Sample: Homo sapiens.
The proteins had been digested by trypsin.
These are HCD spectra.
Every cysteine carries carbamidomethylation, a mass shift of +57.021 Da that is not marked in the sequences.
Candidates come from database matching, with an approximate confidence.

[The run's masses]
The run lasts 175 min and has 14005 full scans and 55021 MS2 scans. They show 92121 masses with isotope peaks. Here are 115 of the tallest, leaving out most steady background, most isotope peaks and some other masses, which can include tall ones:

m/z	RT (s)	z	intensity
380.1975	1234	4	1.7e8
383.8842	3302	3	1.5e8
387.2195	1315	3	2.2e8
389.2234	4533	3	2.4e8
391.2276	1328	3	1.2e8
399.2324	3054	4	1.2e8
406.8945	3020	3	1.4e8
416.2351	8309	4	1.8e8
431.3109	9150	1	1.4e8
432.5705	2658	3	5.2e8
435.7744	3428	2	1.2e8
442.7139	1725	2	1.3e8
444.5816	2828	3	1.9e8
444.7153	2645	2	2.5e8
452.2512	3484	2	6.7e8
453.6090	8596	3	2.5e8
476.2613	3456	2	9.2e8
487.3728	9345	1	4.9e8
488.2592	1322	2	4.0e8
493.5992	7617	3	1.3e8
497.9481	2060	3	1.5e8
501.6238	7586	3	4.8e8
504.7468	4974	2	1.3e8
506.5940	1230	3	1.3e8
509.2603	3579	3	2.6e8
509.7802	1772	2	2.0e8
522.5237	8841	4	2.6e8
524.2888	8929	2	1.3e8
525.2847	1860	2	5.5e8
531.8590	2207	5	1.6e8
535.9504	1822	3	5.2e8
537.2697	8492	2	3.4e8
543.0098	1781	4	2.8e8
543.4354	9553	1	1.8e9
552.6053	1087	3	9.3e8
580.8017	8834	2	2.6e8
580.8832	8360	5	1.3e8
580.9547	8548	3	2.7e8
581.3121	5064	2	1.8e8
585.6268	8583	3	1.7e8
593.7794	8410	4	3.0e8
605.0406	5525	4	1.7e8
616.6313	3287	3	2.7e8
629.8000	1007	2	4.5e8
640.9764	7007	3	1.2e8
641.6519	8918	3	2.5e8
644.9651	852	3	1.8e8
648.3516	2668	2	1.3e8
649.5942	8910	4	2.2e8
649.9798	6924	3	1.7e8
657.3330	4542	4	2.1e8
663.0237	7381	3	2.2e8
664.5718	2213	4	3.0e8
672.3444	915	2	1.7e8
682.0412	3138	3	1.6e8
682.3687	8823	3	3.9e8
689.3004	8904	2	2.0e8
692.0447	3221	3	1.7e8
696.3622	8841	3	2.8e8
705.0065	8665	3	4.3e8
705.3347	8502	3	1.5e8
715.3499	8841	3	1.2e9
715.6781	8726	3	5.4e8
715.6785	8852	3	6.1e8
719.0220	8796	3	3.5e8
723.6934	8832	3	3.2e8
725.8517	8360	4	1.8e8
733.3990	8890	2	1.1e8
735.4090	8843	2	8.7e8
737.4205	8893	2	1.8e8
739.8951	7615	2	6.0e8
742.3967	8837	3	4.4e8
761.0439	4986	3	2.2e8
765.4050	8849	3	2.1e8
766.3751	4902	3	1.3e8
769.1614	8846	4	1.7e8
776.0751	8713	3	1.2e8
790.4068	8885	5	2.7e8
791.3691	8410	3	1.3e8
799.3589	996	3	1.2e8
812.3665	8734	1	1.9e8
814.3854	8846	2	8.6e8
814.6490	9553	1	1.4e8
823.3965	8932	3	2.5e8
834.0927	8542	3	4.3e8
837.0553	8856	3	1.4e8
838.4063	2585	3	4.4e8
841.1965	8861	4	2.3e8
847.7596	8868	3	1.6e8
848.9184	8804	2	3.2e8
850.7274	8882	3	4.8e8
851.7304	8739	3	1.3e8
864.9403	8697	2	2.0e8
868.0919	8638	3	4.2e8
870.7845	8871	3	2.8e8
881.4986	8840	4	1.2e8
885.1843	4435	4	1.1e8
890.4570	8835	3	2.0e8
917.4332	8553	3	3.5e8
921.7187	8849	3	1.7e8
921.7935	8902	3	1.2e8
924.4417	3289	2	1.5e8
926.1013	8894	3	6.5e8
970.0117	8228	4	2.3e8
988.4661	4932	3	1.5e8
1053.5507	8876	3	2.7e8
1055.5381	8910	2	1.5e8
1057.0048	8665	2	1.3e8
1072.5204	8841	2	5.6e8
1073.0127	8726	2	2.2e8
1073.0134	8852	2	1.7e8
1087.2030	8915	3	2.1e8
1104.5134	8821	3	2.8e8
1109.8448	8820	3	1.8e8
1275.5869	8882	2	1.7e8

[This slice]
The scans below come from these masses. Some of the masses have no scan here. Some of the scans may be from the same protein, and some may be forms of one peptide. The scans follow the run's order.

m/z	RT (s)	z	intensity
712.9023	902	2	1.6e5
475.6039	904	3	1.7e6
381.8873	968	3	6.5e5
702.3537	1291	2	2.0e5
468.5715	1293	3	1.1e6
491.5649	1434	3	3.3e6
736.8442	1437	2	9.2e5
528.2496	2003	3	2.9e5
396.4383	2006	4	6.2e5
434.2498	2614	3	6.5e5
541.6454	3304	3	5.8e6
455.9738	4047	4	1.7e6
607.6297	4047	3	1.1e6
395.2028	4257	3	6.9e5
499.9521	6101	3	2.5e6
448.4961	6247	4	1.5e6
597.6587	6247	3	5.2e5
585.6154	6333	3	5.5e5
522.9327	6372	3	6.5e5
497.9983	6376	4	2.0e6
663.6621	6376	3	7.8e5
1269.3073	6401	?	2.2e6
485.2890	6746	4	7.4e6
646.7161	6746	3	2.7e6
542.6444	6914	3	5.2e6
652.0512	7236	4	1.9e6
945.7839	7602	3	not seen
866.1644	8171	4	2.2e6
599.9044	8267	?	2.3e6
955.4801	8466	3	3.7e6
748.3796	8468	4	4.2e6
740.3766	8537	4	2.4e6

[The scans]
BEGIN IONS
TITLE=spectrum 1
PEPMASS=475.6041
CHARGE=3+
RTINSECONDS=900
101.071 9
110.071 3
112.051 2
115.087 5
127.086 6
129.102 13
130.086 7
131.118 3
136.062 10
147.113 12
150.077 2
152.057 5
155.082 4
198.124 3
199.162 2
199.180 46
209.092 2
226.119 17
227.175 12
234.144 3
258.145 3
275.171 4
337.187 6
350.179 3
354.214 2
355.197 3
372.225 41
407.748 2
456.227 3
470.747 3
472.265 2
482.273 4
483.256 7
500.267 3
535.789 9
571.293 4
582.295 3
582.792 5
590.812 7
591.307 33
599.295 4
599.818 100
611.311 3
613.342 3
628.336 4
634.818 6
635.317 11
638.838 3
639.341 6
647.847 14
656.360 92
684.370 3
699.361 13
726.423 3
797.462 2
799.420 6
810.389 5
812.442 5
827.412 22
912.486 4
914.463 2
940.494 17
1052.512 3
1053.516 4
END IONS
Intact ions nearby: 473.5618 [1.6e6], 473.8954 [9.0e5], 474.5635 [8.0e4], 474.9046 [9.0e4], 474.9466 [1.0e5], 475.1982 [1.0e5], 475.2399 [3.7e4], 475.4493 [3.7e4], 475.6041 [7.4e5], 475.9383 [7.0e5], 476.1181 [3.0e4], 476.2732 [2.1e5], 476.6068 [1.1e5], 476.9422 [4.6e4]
Plausible peptides:
1) ILQRSQAQQPQK [0.99]
Source protein: Protein LSM12 (LSM12, Q3MHD2)
Ion assignments: 147.113 y1, 275.171 y2, 372.225 y3, 628.336 y5, 914.463 y8, 535.789 y9++, 599.818 y10++, 656.360 y11++, 227.175 b2, 726.423 b6, 797.462 b7, 129.102 y1-H2O, 130.086 y1-NH3, 258.145 y2-NH3, 354.214 y3-H2O, 355.197 y3-NH3, 482.273 y4-H2O, 483.256 y4-NH3, 611.311 y5-NH3, 590.812 y10-H2O++, 591.307 y10-NH3++, 647.847 y11-NH3++, 199.180 a2, 198.124 internal-QP-CO, 226.119 internal-QP, 101.071 imm(Q)

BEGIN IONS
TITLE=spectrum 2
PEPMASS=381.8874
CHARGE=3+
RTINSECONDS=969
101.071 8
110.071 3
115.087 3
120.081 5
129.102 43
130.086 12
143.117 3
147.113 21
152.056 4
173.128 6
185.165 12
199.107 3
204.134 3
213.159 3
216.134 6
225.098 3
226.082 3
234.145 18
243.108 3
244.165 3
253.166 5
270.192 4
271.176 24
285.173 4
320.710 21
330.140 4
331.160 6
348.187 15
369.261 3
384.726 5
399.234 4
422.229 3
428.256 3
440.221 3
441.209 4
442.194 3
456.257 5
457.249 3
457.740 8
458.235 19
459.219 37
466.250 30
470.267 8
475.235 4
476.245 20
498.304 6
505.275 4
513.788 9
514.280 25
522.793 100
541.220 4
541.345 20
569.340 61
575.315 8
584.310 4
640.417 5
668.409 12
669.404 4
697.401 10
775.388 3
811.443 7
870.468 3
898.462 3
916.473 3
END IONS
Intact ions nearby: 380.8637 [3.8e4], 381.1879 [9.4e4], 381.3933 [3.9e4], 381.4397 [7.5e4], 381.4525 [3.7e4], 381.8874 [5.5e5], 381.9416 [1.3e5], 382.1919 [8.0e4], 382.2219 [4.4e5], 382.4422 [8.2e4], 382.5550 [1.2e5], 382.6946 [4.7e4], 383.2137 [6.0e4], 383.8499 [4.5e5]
Plausible peptides:
1) VLREAVQNSK [0.99]
Source protein: Bridge-like lipid transfer protein family member 1 (BLTP1, Q2LD37)
Ion assignments: 147.113 y1, 234.145 y2, 348.187 y3, 476.245 y4, 575.315 y5, 775.388 y7, 466.250 y8++, 522.793 y9++, 213.159 b2, 369.261 b3, 498.304 b4, 569.340 b5, 285.173 b5++, 668.409 b6, 129.102 y1-H2O, 130.086 y1-NH3, 216.134 y2-H2O, 331.160 y3-NH3, 458.235 y4-H2O, 459.219 y4-NH3, 457.249 y8-H2O++, 457.740 y8-NH3++, 513.788 y9-H2O++, 514.280 y9-NH3++, 185.165 a2, 541.345 a5, 640.417 a6, 243.108 internal-QN, 270.192 internal-LR, 330.140 internal-QNS, 399.234 internal-LRE, 456.257 internal-REAV, 101.071 imm(Q)

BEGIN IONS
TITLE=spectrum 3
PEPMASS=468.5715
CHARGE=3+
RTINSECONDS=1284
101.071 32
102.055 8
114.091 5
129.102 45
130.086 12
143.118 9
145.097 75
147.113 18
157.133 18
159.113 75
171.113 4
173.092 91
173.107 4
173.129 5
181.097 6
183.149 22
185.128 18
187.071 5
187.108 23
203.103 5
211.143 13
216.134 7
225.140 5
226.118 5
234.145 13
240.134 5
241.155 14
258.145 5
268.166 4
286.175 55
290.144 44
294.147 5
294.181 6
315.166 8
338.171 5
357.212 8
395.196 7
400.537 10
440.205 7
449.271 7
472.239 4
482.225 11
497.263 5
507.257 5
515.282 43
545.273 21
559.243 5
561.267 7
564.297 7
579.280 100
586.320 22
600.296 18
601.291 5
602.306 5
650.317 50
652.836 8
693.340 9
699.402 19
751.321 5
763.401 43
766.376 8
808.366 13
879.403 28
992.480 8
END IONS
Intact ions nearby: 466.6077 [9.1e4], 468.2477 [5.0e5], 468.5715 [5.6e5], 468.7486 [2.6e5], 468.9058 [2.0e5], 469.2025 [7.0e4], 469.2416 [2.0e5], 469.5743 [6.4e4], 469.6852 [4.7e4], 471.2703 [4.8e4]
Plausible peptides:
1) SVQPLADEDSKSK [0.99]
Source protein: Dual specificity calcium/calmodulin-dependent 3',5'-cyclic nucleotide phosphodiesterase 1B (PDE1B, Q01064)
Ion assignments: 147.113 y1, 234.145 y2, 449.271 y4, 225.140 y4++, 564.297 y5, 693.340 y6, 808.366 y7, 879.403 y8, 440.205 y8++, 992.480 y9, 545.273 y10++, 187.108 b2, 315.166 b3, 129.102 y1-H2O, 130.086 y1-NH3, 216.134 y2-H2O, 338.171 y6-H2O++, 600.296 y11-H2O++, 650.317 y12-NH3++, 159.113 a2, 101.071 imm(Q), 102.055 imm(E)

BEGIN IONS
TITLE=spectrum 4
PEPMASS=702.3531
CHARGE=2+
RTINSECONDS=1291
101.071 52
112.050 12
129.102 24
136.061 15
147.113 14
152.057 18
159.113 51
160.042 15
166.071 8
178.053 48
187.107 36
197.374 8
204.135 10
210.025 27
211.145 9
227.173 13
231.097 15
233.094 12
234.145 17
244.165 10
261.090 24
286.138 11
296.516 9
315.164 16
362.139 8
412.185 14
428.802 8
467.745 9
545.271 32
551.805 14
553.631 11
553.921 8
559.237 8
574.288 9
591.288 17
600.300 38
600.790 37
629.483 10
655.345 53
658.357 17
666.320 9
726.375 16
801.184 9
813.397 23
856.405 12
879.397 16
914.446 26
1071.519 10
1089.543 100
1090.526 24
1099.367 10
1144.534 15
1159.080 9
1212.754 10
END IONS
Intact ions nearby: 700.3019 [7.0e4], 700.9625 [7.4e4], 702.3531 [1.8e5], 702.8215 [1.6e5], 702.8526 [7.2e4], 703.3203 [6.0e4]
Same neutral mass as scan 3, at another charge and at about the same time. Recurring here: scan 3's b2, b3, y1, y2, y8 and y10++.
Plausible peptides:
1) SVQPLADEDSKSK [0.90]
Source protein: Dual specificity calcium/calmodulin-dependent 3',5'-cyclic nucleotide phosphodiesterase 1B (PDE1B, Q01064)
Ion assignments: 147.113 y1, 234.145 y2, 879.397 y8, 1089.543 y10, 545.271 y10++, 187.107 b2, 315.164 b3, 129.102 y1-H2O, 1071.519 y10-H2O, 600.300 y11-H2O++, 600.790 y11-NH3++, 159.113 a2, 101.071 imm(Q)

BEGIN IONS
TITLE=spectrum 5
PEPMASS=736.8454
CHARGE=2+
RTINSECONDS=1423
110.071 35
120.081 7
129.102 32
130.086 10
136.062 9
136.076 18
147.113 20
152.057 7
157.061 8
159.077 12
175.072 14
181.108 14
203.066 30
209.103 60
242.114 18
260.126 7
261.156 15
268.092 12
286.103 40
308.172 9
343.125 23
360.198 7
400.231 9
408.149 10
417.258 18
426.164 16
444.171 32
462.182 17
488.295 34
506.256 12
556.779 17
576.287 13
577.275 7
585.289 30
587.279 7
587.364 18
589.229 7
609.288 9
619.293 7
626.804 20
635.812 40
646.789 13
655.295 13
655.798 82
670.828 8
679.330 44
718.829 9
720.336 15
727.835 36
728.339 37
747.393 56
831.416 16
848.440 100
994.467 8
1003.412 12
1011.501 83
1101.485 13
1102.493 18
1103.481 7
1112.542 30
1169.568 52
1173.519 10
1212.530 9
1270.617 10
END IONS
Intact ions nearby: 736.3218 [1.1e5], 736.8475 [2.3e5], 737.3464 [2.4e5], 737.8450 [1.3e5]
Plausible peptides:
1) DSTGTYTCVARNK [0.99]
Source protein: Neuronal cell adhesion molecule (NRCAM, Q92823)
Ion assignments: 147.113 y1, 261.156 y2, 417.258 y3, 488.295 y4, 587.364 y5, 747.393 y6, 848.440 y7, 1011.501 y8, 506.256 y8++, 1112.542 y9, 556.779 y9++, 1169.568 y10, 585.289 y10++, 1270.617 y11, 635.812 y11++, 679.330 y12++, 203.066 b2, 462.182 b5, 1212.530 b11, 129.102 y1-H2O, 130.086 y1-NH3, 400.231 y3-NH3, 831.416 y7-NH3, 994.467 y8-NH3, 576.287 y10-H2O++, 626.804 y11-H2O++, 286.103 b3-H2O, 343.125 b4-H2O, 444.171 b5-H2O, 175.072 a2, 727.835 precursor-H2O++, 159.077 internal-TG, 242.114 internal-TGT-H2O, 260.126 internal-TGT, 136.076 imm(Y), 728.339 precursor-H2O++ isotope

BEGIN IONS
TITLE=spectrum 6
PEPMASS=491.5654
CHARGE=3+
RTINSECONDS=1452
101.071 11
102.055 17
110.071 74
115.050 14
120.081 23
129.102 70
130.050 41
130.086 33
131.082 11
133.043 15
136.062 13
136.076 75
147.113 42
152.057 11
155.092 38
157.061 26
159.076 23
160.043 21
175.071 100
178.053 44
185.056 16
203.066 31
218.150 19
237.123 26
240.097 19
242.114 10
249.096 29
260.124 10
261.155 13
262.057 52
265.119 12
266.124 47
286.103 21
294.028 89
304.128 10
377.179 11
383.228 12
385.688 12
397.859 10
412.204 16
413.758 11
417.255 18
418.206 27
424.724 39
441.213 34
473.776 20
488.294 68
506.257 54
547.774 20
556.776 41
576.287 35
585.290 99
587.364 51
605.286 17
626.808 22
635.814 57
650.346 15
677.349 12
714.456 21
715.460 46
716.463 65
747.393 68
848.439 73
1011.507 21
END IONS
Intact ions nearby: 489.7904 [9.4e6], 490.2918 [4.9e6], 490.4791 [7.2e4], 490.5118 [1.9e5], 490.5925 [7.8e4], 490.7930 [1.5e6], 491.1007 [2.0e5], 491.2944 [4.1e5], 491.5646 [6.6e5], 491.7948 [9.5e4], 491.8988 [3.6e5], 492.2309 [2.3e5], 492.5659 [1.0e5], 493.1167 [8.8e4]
The same neutral mass as scan 5, in a different charge state and at about the same time. The peaks in common include that scan's y5, y6, y7, y8, y8++, y9++, y10++ and y11++.
Plausible peptides:
1) DSTGTYTCVARNK [0.99]
Source protein: Neuronal cell adhesion molecule (NRCAM, Q92823)
Ion assignments: 147.113 y1, 261.155 y2, 131.082 y2++, 417.255 y3, 488.294 y4, 587.364 y5, 747.393 y6, 848.439 y7, 424.724 y7++, 1011.507 y8, 506.257 y8++, 556.776 y9++, 585.290 y10++, 635.814 y11++, 203.066 b2, 129.102 y1-H2O, 130.086 y1-NH3, 547.774 y9-H2O++, 576.287 y10-H2O++, 626.808 y11-H2O++, 185.056 b2-H2O, 286.103 b3-H2O, 175.071 a2, 159.076 internal-TG, 237.123 internal-TY-CO, 242.114 internal-TGT-H2O, 260.124 internal-TGT, 265.119 internal-TY, 133.043 imm(C(cam)), 136.076 imm(Y)

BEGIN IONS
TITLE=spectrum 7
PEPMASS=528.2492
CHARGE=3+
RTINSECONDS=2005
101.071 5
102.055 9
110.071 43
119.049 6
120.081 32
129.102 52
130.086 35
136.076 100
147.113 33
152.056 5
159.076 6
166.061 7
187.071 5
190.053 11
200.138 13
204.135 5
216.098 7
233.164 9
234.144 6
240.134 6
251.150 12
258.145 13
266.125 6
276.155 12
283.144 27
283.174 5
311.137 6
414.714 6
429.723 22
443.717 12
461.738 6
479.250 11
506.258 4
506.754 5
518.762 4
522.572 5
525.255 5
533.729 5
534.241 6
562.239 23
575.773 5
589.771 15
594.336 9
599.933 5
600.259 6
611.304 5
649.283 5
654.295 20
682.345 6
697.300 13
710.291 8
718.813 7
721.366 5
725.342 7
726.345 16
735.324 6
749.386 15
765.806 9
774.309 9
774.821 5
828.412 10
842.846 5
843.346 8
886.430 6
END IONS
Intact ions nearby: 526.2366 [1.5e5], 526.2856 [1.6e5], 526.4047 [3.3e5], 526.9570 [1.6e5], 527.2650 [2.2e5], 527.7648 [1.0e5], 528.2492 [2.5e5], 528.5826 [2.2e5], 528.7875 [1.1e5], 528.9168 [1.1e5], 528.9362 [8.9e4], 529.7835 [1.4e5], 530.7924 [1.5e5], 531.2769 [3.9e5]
Plausible peptides:
1) LYRMGQHYEEEK [0.99]
Source protein: Brain-enriched guanylate kinase-associated protein (BEGAIN, Q9BUH8)
Ion assignments: 147.113 y1, 276.155 y2, 534.241 y4, 697.300 y5, 735.324 y11++, 749.386 b6, 886.430 b7, 443.717 b7++, 525.255 b8++, 589.771 b9++, 654.295 b10++, 718.813 b11++, 129.102 y1-H2O, 130.086 y1-NH3, 258.145 y2-H2O, 710.291 b11-NH3++, 522.572 precursor-NH3+++, 266.125 internal-QH, 101.071 imm(Q), 102.055 imm(E), 110.071 imm(H), 136.076 imm(Y)

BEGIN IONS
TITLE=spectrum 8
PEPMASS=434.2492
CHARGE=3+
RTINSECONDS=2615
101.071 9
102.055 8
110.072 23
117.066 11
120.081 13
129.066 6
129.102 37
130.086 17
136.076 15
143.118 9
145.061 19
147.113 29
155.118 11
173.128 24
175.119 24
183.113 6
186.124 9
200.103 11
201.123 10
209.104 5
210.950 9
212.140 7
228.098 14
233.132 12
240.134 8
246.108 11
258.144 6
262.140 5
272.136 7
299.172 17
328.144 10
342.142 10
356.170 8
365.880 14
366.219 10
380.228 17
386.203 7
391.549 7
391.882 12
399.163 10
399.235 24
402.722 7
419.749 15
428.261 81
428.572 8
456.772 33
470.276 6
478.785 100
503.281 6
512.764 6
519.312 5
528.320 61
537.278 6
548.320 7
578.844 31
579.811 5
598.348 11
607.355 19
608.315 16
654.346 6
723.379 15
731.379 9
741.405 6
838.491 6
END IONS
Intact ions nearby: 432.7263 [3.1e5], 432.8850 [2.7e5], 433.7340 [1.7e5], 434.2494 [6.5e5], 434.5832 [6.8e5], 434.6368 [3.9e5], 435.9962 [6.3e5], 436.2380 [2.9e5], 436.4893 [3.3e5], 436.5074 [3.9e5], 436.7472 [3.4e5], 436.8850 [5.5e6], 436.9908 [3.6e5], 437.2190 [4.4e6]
Plausible peptides:
1) SGTVTPGRSGLIR [0.99]
Source protein: Neuronal growth regulator 1 (NEGR1, Q7Z3B1)
Ion assignments: 175.119 y1, 428.261 y8++, 478.785 y9++, 528.320 y10++, 578.844 y11++, 607.355 y12++, 145.061 b2, 246.108 b3, 838.491 y8-NH3, 419.749 y8-NH3++, 470.276 y9-NH3++, 519.312 y10-H2O++, 598.348 y12-H2O++, 228.098 b3-H2O, 117.066 a2, 428.572 precursor-NH3+++, 173.128 internal-TV-CO, 183.113 internal-TV-H2O, 201.123 internal-TV, 240.134 internal-GTV-H2O, 258.144 internal-GTV

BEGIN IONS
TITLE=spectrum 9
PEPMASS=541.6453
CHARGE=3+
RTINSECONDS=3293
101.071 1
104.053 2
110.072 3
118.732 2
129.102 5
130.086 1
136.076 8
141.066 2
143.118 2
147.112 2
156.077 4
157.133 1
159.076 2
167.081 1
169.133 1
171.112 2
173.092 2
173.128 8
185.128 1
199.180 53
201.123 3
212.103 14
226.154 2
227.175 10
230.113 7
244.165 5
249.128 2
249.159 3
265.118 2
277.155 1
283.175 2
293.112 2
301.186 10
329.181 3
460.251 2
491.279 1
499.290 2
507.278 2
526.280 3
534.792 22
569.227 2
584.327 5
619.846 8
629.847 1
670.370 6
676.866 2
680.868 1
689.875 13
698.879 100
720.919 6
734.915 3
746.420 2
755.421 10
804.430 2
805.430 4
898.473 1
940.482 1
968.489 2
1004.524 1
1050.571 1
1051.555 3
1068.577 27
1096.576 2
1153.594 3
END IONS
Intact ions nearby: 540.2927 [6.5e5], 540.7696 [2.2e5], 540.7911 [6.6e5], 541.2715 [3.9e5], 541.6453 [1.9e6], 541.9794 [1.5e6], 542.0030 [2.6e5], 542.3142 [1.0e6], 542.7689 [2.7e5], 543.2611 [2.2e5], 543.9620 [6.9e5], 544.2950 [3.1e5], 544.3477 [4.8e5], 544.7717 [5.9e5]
Plausible peptides:
1) LIGTAVPQRTSPTGPK [0.99]
Source protein: Microtubule-associated protein RP/EB family member 3 (MAPRE3, Q9UPY8)
Ion assignments: 147.112 y1, 244.165 y2, 301.186 y3, 499.290 y5, 1068.577 y10, 534.792 y10++, 584.327 y11++, 619.846 y12++, 670.370 y13++, 698.879 y14++, 755.421 y15++, 227.175 b2, 129.102 y1-H2O, 130.086 y1-NH3, 226.154 y2-H2O, 283.175 y3-H2O, 1050.571 y10-H2O, 1051.555 y10-NH3, 526.280 y10-NH3++, 689.875 y14-H2O++, 746.420 y15-H2O++, 199.180 a2, 141.066 internal-GT-H2O, 143.118 internal-IG-CO, 159.076 internal-GT, 171.112 internal-IG, 173.092 internal-TA, 212.103 internal-GTA-H2O, 230.113 internal-GTA, 329.181 internal-GTAV, 101.071 imm(Q)

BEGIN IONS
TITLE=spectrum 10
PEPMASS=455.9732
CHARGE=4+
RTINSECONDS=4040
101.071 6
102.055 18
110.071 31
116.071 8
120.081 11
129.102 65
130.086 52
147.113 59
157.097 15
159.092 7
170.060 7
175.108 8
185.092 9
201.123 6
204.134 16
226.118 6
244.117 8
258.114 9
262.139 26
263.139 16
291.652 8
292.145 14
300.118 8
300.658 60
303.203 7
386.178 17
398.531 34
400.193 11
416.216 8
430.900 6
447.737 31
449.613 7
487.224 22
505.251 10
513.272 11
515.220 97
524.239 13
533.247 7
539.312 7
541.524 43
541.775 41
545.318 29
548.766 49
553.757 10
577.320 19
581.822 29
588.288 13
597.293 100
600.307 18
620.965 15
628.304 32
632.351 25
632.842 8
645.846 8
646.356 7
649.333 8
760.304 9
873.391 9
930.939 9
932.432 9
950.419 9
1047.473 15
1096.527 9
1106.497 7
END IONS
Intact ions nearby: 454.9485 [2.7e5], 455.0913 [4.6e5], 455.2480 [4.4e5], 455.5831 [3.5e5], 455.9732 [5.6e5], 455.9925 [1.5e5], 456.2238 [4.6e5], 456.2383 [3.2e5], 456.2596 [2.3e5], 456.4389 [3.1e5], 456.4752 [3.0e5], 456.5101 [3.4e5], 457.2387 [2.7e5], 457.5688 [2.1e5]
Plausible peptides:
1) DNRELPSDERFTVDK [0.99]
Source protein: Neuronal cell adhesion molecule (NRCAM, Q92823)
Ion assignments: 147.113 y1, 262.139 y2, 447.737 y7++, 505.251 y8++, 1096.527 y9, 548.766 y9++, 597.293 y10++, 398.531 y10+++, 386.178 b3, 515.220 b4, 258.114 b4++, 628.304 b5, 129.102 y1-H2O, 130.086 y1-NH3, 588.288 y10-H2O++, 487.224 a4, 600.307 a5, 157.097 internal-PS-CO, 185.092 internal-PS, 201.123 internal-TV, 300.118 internal-PSD, 400.193 internal-NRE, 102.055 imm(E), 120.081 imm(F)

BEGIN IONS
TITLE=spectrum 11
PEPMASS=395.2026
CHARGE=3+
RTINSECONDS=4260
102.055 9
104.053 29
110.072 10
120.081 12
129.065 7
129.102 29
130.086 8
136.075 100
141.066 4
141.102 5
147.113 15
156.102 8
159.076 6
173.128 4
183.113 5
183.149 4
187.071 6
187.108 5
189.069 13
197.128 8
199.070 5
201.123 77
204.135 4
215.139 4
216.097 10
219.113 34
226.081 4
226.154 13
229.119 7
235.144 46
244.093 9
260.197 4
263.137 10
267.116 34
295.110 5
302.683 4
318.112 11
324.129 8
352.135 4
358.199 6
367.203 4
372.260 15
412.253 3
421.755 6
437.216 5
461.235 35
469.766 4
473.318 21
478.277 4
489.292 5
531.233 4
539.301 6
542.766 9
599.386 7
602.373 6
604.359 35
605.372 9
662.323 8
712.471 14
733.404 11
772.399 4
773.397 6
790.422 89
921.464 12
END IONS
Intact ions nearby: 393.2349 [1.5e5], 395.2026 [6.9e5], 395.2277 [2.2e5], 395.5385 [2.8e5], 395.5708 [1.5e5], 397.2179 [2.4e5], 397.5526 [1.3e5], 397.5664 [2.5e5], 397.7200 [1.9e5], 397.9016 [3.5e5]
Plausible peptides:
1) VYMGEMGRLK [0.99]
Source protein: NADPH--cytochrome P450 reductase (POR, P16435)
Ion assignments: 147.113 y1, 260.197 y2, 473.318 y4, 604.359 y5, 302.683 y5++, 733.404 y6, 367.203 y6++, 790.422 y7, 921.464 y8, 461.235 y8++, 542.766 y9++, 263.137 b2, 129.102 y1-H2O, 130.086 y1-NH3, 358.199 y6-H2O++, 773.397 y7-NH3, 235.144 a2, 159.076 internal-GE-CO, 187.071 internal-GE, 189.069 internal-MG, 267.116 internal-YM-CO, 295.110 internal-YM, 318.112 internal-MGE, 352.135 internal-YMG, 102.055 imm(E), 104.053 imm(M), 136.075 imm(Y)

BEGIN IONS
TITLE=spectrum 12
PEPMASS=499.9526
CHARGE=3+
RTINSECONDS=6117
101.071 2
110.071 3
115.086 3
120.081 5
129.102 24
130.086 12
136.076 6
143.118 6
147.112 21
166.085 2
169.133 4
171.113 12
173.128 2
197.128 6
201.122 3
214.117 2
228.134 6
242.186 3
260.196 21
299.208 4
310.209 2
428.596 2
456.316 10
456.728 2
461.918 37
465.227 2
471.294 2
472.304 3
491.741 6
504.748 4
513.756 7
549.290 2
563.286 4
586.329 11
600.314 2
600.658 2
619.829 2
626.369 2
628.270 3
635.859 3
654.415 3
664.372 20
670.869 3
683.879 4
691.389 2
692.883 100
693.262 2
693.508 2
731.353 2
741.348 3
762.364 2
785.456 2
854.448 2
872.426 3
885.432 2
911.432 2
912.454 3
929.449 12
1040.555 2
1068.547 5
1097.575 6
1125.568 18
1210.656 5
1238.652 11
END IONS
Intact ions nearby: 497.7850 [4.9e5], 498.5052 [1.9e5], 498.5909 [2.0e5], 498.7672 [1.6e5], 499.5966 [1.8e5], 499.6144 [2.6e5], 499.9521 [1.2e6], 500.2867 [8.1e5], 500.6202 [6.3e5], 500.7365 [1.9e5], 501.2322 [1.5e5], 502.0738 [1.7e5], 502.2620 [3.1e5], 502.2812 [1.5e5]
Plausible peptides:
1) IGGVTERMPTPVIK [0.99]
Source protein: Fumarate hydratase, mitochondrial (FH, P07954)
Ion assignments: 147.112 y1, 260.196 y2, 456.316 y4, 654.415 y6, 785.456 y7, 586.329 y10++, 635.859 y11++, 664.372 y12++, 692.883 y13++, 171.113 b2, 228.134 b3, 1238.652 b12, 619.829 b12++, 129.102 y1-H2O, 130.086 y1-NH3, 242.186 y2-H2O, 683.879 y13-H2O++, 143.118 a2, 1210.656 a12, 169.133 internal-PV-CO, 173.128 internal-VT-CO, 197.128 internal-PV, 201.122 internal-VT, 214.117 internal-GGV, 310.209 internal-PVI

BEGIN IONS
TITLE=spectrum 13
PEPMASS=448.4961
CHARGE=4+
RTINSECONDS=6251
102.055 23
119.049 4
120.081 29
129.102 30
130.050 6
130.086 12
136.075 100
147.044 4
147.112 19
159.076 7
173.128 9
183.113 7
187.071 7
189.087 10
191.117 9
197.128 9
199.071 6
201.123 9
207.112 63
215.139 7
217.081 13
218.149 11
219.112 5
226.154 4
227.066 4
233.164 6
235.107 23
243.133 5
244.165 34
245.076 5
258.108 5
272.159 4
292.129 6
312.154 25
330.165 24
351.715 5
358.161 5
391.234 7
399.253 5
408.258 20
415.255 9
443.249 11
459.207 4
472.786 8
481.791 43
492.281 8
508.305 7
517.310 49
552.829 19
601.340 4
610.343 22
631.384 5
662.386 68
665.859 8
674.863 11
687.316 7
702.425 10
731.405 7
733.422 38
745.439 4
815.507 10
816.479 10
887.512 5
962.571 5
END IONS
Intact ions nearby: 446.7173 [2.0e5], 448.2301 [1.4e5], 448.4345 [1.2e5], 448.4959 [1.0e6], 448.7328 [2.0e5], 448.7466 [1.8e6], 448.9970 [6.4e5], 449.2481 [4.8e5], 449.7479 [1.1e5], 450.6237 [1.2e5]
Plausible peptides:
1) ISEIEDAAFLAREKAK [0.99]
Source protein: Erlin-2 (ERLIN2, O94905) (or a close relative)
Ion assignments: 147.112 y1, 218.149 y2, 631.384 y5, 702.425 y6, 351.715 y6++, 815.507 y7, 408.258 y7++, 962.571 y8, 481.791 y8++, 517.310 y9++, 552.829 y10++, 610.343 y11++, 674.863 y12++, 731.405 y13++, 201.123 b2, 330.165 b3, 443.249 b4, 687.316 b6, 129.102 y1-H2O, 130.086 y1-NH3, 399.253 y7-H2O++, 472.786 y8-H2O++, 508.305 y9-H2O++, 601.340 y11-H2O++, 665.859 y12-H2O++, 183.113 b2-H2O, 312.154 b3-H2O, 173.128 a2, 415.255 a4, 159.076 internal-DA-CO, 187.071 internal-DA, 189.087 internal-SE-CO, 191.117 internal-AF-CO, 199.071 internal-SE-H2O, 215.139 internal-EI-CO, 217.081 internal-SE, 219.112 internal-AF, 227.066 internal-ED-H2O, 243.133 internal-EI, 245.076 internal-ED, 258.108 internal-DAA, 358.161 internal-IED, 459.207 internal-SEIE, 102.055 imm(E), 120.081 imm(F)
Probable second peptide in the scan: YAGLTFPK, charge 2, m/z 448.75; its peaks: 235.107 b2, 244.165 y2, 292.129 b3, 391.234 y3, 492.281 y4, 662.386 y6, 733.422 y7

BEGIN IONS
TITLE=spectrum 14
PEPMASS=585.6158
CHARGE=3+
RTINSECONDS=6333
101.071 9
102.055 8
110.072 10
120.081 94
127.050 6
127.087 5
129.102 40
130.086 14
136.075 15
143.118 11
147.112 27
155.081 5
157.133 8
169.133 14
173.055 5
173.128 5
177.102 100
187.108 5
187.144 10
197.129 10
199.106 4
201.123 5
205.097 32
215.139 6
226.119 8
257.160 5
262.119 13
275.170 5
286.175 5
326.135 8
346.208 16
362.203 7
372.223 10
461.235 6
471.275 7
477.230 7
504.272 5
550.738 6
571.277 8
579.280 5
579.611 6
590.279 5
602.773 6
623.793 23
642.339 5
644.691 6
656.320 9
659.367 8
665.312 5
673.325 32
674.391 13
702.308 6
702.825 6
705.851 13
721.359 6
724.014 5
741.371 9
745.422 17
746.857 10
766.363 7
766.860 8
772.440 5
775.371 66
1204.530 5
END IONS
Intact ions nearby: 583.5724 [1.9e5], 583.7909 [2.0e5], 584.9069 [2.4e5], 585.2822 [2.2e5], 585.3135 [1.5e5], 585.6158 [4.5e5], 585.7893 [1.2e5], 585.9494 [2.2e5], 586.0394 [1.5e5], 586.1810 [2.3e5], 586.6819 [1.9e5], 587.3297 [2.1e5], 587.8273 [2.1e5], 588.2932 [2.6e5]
Plausible peptides:
1) GDTAVLRCYLEDGASK [0.90]
Source protein: Neuronal growth regulator 1 (NEGR1, Q7Z3B1)
Ion assignments: 147.112 y1, 362.203 y4, 477.230 y5, 656.320 y11++, 705.851 y12++, 741.371 y13++, 173.055 b2, 129.102 y1-H2O, 130.086 y1-NH3, 579.611 precursor-H2O+++, 102.055 imm(E), 136.075 imm(Y)
Probable second peptide in the scan: GFGFVSFERHEDAQK, charge 3, m/z 585.28; its peaks: 205.097 b2, 262.119 b3, 275.170 y2, 346.208 y3, 461.235 y4, 590.279 y5

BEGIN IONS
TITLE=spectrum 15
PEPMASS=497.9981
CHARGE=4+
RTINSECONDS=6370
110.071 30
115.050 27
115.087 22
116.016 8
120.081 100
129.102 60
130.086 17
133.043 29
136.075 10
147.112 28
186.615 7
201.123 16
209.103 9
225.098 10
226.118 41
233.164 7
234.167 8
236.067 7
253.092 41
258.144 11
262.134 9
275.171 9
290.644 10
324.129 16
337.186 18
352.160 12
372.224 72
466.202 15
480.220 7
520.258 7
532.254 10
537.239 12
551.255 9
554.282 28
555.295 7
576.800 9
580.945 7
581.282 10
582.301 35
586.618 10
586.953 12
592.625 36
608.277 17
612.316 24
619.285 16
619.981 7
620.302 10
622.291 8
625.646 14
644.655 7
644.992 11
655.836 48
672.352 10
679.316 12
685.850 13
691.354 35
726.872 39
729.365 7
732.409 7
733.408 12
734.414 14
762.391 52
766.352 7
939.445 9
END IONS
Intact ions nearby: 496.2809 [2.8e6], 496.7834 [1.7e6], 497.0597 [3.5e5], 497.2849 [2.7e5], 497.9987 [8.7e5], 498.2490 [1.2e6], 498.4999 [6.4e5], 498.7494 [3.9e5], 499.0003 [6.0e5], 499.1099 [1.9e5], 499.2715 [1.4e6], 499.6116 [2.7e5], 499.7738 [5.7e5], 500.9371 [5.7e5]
Plausible peptides:
1) GGVDHAAAFGRIAFSCPQK [0.99]
Source protein: Glyoxalase domain-containing protein 4 (GLOD4, Q9HC38)
Ion assignments: 147.112 y1, 275.171 y2, 372.224 y3, 186.615 y3++, 532.254 y4, 619.285 y5, 766.352 y6, 582.301 y10++, 655.836 y11++, 691.354 y12++, 726.872 y13++, 762.391 y14++, 554.282 y15+++, 592.625 y16+++, 625.646 y17+++, 644.655 y18+++, 115.050 b2, 466.202 b5, 537.239 b6, 608.277 b7, 679.316 b8, 520.258 b11++, 576.800 b12++, 612.316 b13++, 685.850 b14++, 729.365 b15++, 129.102 y1-H2O, 130.086 y1-NH3, 258.144 y2-NH3, 209.103 internal-HA, 225.098 internal-DH-CO, 226.118 internal-PQ, 253.092 internal-DH, 324.129 internal-DHA, 352.160 internal-VDH, 110.071 imm(H), 120.081 imm(F), 133.043 imm(C(cam)), 644.992 y18+++ isotope

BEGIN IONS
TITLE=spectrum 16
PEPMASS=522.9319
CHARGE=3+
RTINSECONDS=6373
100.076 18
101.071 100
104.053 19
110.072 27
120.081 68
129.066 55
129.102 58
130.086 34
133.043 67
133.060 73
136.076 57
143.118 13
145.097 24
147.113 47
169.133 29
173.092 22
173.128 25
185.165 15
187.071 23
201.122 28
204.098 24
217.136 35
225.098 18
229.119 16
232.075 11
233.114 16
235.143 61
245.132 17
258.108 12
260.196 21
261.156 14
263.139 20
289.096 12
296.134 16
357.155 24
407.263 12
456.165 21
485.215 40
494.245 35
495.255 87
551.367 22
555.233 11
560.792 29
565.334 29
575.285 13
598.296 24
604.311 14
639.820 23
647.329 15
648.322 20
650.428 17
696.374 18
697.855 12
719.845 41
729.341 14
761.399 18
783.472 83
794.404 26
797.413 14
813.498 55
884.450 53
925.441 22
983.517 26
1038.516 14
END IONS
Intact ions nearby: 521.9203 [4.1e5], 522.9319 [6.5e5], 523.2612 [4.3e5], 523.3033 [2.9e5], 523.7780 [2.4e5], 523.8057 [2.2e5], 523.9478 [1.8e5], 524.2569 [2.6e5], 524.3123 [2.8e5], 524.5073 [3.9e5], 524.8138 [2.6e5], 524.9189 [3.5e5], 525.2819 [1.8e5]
Plausible peptides:
1) ATVEQLMFEEKNK [0.99]
Source protein: Rab GTPase-binding effector protein 1 (RABEP1, Q15276)
Ion assignments: 147.113 y1, 261.156 y2, 647.329 y5, 794.404 y6, 925.441 y7, 1038.516 y8, 648.322 y10++, 697.855 y11++, 173.092 b2, 129.102 y1-H2O, 130.086 y1-NH3, 575.285 y9-NH3++, 145.097 a2, 101.071 imm(Q), 104.053 imm(M), 120.081 imm(F)
Probable second peptide in the scan: GACASHVSTMASFLK, charge 3, m/z 522.92; its peaks: 129.066 b2, 260.196 y2, 289.096 b3, 407.263 y3, 565.334 y5, 696.374 y6, 884.450 y8, 983.517 y9

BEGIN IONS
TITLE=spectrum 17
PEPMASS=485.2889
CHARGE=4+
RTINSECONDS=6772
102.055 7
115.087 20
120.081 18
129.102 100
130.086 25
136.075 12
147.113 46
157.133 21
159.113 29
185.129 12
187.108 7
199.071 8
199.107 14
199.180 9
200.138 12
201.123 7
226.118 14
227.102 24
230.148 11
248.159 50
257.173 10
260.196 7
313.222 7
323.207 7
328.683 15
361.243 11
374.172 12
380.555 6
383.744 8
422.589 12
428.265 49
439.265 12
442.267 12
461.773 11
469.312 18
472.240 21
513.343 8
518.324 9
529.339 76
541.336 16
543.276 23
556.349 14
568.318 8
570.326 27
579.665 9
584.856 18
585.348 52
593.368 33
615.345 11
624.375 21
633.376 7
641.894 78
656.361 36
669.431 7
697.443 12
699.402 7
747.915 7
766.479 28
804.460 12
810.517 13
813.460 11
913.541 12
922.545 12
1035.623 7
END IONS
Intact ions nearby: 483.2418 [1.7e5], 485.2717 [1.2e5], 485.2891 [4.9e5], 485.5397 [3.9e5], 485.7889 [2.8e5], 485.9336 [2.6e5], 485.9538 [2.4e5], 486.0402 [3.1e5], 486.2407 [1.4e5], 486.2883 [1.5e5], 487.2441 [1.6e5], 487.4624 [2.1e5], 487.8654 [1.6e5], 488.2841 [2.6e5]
Plausible peptides:
1) LAKEVDPQGLRTIGVITK [0.99]
Source protein: Dynamin-2 (DNM2, P50570) (or a close relative)
Ion assignments: 147.113 y1, 248.159 y2, 361.243 y3, 529.339 y10++, 593.368 y11++, 641.894 y12++, 428.265 y12+++, 699.402 y13++, 813.460 y15++, 585.348 y16+++, 185.129 b2, 313.222 b3, 442.267 b4, 541.336 b5, 656.361 b6, 328.683 b6++, 129.102 y1-H2O, 130.086 y1-NH3, 230.148 y2-H2O, 584.856 y11-NH3++, 633.376 y12-NH3++, 804.460 y15-H2O++, 157.133 a2, 200.138 internal-AK, 226.118 internal-PQ, 472.240 internal-KEVD, 102.055 imm(E)

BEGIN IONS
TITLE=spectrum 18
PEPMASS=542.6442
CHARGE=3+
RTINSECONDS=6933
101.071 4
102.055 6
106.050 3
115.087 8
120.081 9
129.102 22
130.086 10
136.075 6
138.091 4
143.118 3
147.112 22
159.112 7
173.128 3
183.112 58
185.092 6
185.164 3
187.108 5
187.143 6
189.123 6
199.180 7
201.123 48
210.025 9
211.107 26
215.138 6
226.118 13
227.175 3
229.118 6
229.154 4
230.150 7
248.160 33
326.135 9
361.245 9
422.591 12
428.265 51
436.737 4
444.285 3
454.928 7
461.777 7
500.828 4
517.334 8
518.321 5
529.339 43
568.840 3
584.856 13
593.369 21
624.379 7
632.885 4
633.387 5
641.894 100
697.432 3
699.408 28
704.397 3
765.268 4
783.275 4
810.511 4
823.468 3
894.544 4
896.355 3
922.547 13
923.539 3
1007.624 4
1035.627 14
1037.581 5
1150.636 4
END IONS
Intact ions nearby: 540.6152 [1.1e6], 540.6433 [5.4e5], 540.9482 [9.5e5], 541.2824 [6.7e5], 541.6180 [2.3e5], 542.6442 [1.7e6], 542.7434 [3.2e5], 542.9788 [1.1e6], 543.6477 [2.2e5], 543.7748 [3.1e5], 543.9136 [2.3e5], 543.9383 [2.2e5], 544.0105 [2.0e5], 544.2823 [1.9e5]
Relative to scan 17, this peptide measures about 312.22 Da lighter. Shared peaks include scan 17's y1, y2, y3, y10++, y11++, y12++, y12+++ and y13++. Moved by the same mass: that scan's b5 to 229.118 (b2 here).
Plausible peptides:
1) EVDPQGLRTIGVITK [0.99]
Source protein: Dynamin-2 (DNM2, P50570) (or a close relative)
Ion assignments: 147.112 y1, 248.160 y2, 361.245 y3, 517.334 y5, 444.285 y8++, 500.828 y9++, 529.339 y10++, 593.369 y11++, 641.894 y12++, 428.265 y12+++, 699.408 y13++, 229.118 b2, 129.102 y1-H2O, 130.086 y1-NH3, 230.150 y2-H2O, 584.856 y11-NH3++, 632.885 y12-H2O++, 633.387 y12-NH3++, 211.107 b2-H2O, 326.135 b3-H2O, 102.055 a1, 201.123 a2, 187.143 internal-TI-CO, 215.138 internal-TI, 226.118 internal-PQ, 101.071 imm(Q)

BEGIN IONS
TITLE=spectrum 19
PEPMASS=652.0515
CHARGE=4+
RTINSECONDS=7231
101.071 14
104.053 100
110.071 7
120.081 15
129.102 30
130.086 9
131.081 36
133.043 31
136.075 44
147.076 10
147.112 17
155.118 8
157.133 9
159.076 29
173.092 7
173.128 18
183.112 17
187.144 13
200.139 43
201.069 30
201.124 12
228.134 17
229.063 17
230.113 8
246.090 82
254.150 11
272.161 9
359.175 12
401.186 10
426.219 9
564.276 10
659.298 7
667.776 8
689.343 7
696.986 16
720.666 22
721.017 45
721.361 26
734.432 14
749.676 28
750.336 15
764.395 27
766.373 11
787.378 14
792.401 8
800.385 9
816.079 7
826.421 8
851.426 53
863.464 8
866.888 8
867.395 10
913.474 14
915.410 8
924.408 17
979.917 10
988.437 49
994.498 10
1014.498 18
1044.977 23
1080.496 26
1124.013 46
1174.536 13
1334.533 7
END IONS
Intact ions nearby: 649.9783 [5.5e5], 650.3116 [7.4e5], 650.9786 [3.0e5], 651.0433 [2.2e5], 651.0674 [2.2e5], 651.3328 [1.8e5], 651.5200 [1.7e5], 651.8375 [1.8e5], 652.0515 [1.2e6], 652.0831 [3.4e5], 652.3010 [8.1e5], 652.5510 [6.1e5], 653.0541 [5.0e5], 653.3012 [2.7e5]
Plausible peptides:
1) MNLSAIQDREICCYSISCKEK [0.99]
Source protein: ADP-ribosylation factor-like protein 8B (ARL8B, Q9NVJ2) (or a close relative)
Ion assignments: 147.112 y1, 564.276 y4, 764.395 y6, 851.426 y7, 426.219 y7++, 1014.498 y8, 667.776 y10++, 866.888 y13++, 924.408 y14++, 988.437 y15++, 659.298 y15+++, 1044.977 y16++, 696.986 y16+++, 1080.496 y17++, 720.666 y17+++, 1124.013 y18++, 749.676 y18+++, 787.378 y19+++, 246.090 b2, 359.175 b3, 129.102 y1-H2O, 130.086 y1-NH3, 915.410 y14-H2O++, 979.917 y15-NH3++, 229.063 b2-NH3, 131.081 internal-SA-CO, 159.076 internal-SA, 173.128 internal-LS-CO, 183.112 internal-LS-H2O, 200.139 internal-NL-CO, 201.124 internal-LS, 228.134 internal-NL, 254.150 internal-LSA-H2O, 272.161 internal-LSA, 101.071 imm(Q), 104.053 imm(M), 133.043 imm(C(cam)), 136.075 imm(Y), 867.395 y13++ isotope

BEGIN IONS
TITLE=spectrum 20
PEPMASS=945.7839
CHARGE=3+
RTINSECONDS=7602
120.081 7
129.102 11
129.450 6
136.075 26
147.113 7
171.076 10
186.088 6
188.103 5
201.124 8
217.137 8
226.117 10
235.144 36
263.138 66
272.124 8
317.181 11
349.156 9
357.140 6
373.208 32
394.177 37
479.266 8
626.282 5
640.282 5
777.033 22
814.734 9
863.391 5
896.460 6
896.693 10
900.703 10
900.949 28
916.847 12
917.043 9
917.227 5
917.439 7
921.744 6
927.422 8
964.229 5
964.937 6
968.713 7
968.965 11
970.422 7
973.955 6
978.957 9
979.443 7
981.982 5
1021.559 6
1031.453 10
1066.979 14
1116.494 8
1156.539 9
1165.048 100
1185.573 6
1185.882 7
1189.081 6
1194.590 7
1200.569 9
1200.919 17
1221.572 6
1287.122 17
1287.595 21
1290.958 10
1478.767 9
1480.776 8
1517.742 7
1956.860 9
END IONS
Plausible peptides:
1) YVMLPVADQDQCIRHYEGSTVPEK [0.90]
Source protein: Haptoglobin (HP, P00738)
Ion assignments: 147.113 y1, 373.208 y3, 973.955 y16++, 1031.453 y17++, 1066.979 y18++, 1165.048 y20++, 1221.572 y21++, 1287.122 y22++, 263.138 b2, 394.177 b3, 129.102 y1-H2O, 964.937 y16-H2O++, 1156.539 y20-NH3++, 235.144 a2, 201.124 internal-TV, 136.075 imm(Y)

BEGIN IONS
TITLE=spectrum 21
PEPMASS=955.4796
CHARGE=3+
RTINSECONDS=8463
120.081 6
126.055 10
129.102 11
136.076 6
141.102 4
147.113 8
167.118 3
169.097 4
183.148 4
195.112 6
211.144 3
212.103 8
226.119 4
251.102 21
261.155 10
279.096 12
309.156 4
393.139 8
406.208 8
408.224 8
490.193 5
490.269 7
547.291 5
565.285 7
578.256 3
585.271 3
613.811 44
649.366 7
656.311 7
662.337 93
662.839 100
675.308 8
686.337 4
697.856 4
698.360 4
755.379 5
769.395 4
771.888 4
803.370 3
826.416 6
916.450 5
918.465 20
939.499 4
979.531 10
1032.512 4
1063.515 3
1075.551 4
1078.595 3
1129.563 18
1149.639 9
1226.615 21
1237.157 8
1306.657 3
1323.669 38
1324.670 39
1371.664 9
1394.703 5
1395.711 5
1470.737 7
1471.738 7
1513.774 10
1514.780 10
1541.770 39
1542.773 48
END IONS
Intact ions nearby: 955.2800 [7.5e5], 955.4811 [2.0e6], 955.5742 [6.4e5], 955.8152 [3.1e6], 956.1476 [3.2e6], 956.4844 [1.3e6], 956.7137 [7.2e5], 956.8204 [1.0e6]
Plausible peptides:
1) DYNPLLARQGQDVAPPPNPGDQIFNK [0.99]
Source protein: Microtubule-associated protein RP/EB family member 3 (MAPRE3, Q9UPY8)
Ion assignments: 147.113 y1, 261.155 y2, 408.224 y3, 649.366 y5, 918.465 y8, 1032.512 y9, 1129.563 y10, 565.285 y10++, 1226.615 y11, 613.811 y11++, 1323.669 y12, 662.337 y12++, 1394.703 y13, 697.856 y13++, 279.096 b2, 393.139 b3, 490.193 b4, 1371.664 b12, 686.337 b12++, 1470.737 b13, 1541.770 b14, 129.102 y1-H2O, 585.271 b5-H2O, 251.102 a2, 1513.774 a14, 141.102 internal-AP-CO, 167.118 internal-PP-CO, 169.097 internal-AP, 183.148 internal-PL-CO, 195.112 internal-PP, 211.144 internal-PL, 212.103 internal-NP, 309.156 internal-PPN, 406.208 internal-PPPN, 578.256 internal-PPNPGD, 120.081 imm(F), 136.076 imm(Y), 662.839 y12++ isotope, 698.360 y13++ isotope, 1324.670 y12 isotope, 1395.711 y13 isotope, 1471.738 b13 isotope, 1514.780 a14 isotope, 1542.773 b14 isotope

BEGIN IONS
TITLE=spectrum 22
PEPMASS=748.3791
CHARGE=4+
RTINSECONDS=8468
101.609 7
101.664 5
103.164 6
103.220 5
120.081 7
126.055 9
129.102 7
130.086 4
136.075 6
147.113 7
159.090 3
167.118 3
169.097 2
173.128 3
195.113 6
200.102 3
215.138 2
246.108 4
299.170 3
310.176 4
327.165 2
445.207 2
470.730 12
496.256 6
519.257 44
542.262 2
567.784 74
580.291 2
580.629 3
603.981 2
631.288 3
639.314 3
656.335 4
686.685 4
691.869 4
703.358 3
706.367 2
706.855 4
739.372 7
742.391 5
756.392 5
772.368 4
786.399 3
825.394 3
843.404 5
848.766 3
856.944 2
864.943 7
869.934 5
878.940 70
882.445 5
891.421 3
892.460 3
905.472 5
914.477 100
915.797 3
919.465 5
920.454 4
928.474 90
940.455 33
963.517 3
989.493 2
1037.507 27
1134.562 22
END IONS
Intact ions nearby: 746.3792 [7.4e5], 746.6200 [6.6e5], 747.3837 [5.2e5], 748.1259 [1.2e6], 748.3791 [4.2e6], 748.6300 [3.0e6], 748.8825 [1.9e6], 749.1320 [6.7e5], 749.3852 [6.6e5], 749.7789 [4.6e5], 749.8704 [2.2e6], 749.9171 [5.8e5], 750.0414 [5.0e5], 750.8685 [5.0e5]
Plausible peptides:
1) SGTVTPGRSGLIRCEGAGVPPPAFEWYK as its M+1 isotope [0.99]
Source protein: Neuronal growth regulator 1 (NEGR1, Q7Z3B1)
Ion assignments: 147.113 y1, 310.176 y2, 496.256 y3, 772.368 y5, 843.404 y6, 940.455 y7, 470.730 y7++, 1037.507 y8, 519.257 y8++, 1134.562 y9, 567.784 y9++, 848.766 y23+++, 882.445 y24+++, 246.108 b3, 756.392 b8, 786.399 b15++, 878.940 b18++, 928.474 b19++, 129.102 y1-H2O, 130.086 y1-NH3, 825.394 y6-H2O, 327.165 b4-H2O, 739.372 b8-NH3, 869.934 b18-H2O++, 919.465 b19-H2O++, 167.118 internal-PP-CO, 169.097 internal-PA, 195.113 internal-PP, 445.207 internal-PAFE, 542.262 internal-PPAFE, 631.288 internal-PAFEW, 639.314 internal-PPPAFE, 120.081 imm(F), 136.075 imm(Y), 159.090 imm(W)

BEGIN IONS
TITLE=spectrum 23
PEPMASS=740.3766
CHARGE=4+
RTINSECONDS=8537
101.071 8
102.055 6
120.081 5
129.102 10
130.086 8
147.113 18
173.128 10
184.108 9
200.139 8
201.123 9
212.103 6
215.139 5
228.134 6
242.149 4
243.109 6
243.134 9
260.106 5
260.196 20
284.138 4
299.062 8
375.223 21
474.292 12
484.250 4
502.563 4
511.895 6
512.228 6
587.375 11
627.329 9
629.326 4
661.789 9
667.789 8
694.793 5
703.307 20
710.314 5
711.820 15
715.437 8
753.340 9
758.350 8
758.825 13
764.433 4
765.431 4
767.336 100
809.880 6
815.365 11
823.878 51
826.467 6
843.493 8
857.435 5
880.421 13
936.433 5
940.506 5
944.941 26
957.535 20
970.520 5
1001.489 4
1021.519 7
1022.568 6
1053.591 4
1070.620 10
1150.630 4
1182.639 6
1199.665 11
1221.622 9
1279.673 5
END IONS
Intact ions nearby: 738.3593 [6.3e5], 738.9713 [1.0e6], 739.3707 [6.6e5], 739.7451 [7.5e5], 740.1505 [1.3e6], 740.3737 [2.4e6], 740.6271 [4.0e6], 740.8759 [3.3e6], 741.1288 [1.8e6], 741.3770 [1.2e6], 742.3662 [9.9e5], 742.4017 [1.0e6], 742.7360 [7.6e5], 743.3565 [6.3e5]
Plausible peptides:
1) NPPSARN[Deamidated]GGHETDAQILELNQQLVDLK [0.80]
Source protein: Microtubule-associated protein RP/EB family member 3 (MAPRE3, Q9UPY8), if the peptide is right
Ion assignments: 147.113 y1, 260.196 y2, 375.223 y3, 474.292 y4, 587.375 y5, 715.437 y6, 843.493 y7, 957.535 y8, 1070.620 y9, 1199.665 y10, 212.103 b2, 667.789 b13++, 703.307 b14++, 767.336 b15++, 511.895 b15+++, 823.878 b16++, 880.421 b17++, 944.941 b18++, 1001.489 b19++, 129.102 y1-H2O, 130.086 y1-NH3, 826.467 y7-NH3, 940.506 y8-NH3, 1053.591 y9-NH3, 1182.639 y10-NH3, 694.793 b14-NH3++, 758.825 b15-NH3++, 815.365 b16-NH3++, 936.433 b18-NH3++, 184.108 a2, 200.139 internal-LN-CO, 215.139 internal-LE-CO, 228.134 internal-LN, 242.149 internal-QI, 243.109 internal-NQ, 243.134 internal-LE, 484.250 internal-LNQQ, 101.071 imm(Q), 102.055 imm(E), 512.228 b15+++ isotope

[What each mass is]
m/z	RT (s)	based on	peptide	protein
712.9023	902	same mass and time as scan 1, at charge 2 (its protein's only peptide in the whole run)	ILQRSQAQQPQK	LSM12 (rests on one peptide)
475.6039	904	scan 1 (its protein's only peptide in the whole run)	ILQRSQAQQPQK	LSM12 (rests on one peptide)
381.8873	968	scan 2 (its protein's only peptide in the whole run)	VLREAVQNSK	BLTP1 (rests on one peptide)
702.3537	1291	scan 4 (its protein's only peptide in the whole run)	SVQPLADEDSKSK	PDE1B (rests on one peptide)
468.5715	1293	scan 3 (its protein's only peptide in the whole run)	SVQPLADEDSKSK	PDE1B (rests on one peptide)
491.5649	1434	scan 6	DSTGTYTCVARNK	NRCAM
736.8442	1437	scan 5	DSTGTYTCVARNK	NRCAM
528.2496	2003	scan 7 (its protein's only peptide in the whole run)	LYRMGQHYEEEK	BEGAIN (rests on one peptide)
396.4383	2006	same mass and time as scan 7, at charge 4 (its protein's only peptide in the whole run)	LYRMGQHYEEEK	BEGAIN (rests on one peptide)
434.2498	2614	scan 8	SGTVTPGRSGLIR	NEGR1
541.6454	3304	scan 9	LIGTAVPQRTSPTGPK	MAPRE3
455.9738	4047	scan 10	DNRELPSDERFTVDK	NRCAM
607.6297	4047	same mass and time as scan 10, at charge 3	DNRELPSDERFTVDK	NRCAM
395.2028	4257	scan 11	VYMGEMGRLK	POR
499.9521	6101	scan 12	IGGVTERMPTPVIK	FH
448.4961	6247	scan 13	ISEIEDAAFLAREKAK	ERLIN2 (or a close relative)
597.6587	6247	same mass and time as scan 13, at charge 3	ISEIEDAAFLAREKAK	ERLIN2 (or a close relative)
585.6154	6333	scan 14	GDTAVLRCYLEDGASK	NEGR1
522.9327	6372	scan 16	ATVEQLMFEEKNK	RABEP1
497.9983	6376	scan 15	GGVDHAAAFGRIAFSCPQK	GLOD4
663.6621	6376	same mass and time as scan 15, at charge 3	GGVDHAAAFGRIAFSCPQK	GLOD4
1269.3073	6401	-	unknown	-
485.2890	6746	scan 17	LAKEVDPQGLRTIGVITK	DNM2 (or a close relative)
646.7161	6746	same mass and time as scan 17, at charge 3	LAKEVDPQGLRTIGVITK	DNM2 (or a close relative)
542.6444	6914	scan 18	EVDPQGLRTIGVITK	DNM2 (or a close relative)
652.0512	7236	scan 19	MNLSAIQDREICCYSISCKEK	ARL8B (or a close relative)
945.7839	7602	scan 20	YVMLPVADQDQCIRHYEGSTVPEK	HP
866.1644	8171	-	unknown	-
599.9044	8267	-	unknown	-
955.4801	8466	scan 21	DYNPLLARQGQDVAPPPNPGDQIFNK	MAPRE3
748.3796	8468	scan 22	SGTVTPGRSGLIRCEGAGVPPPAFEWYK as its M+1 isotope	NEGR1
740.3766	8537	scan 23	NPPSARN[Deamidated]GGHETDAQILELNQQLVDLK (uncertain)	MAPRE3, if the peptide is right

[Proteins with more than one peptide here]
- Scans 5, 6 and 10: 2 peptides of Neuronal cell adhesion molecule (NRCAM, Q92823). These scans cover residues 518-530 and 584-598 of its 1304 residues.
- Scans 8, 14 and 22: 3 peptides of Neuronal growth regulator 1 (NEGR1, Q7Z3B1). These scans cover residues 53-68 and 232-259 of its 354 residues.
- Scans 9 and 21: 2 peptides of Microtubule-associated protein RP/EB family member 3 (MAPRE3, Q9UPY8). These scans cover residues 123-148 and 152-167 of its 281 residues. Scan 23 may belong here too.
- Scans 17 and 18: 2 peptides of Dynamin-2 (DNM2, P50570). These scans cover residues 189-206 of its 870 residues. Each could also come from a close relative.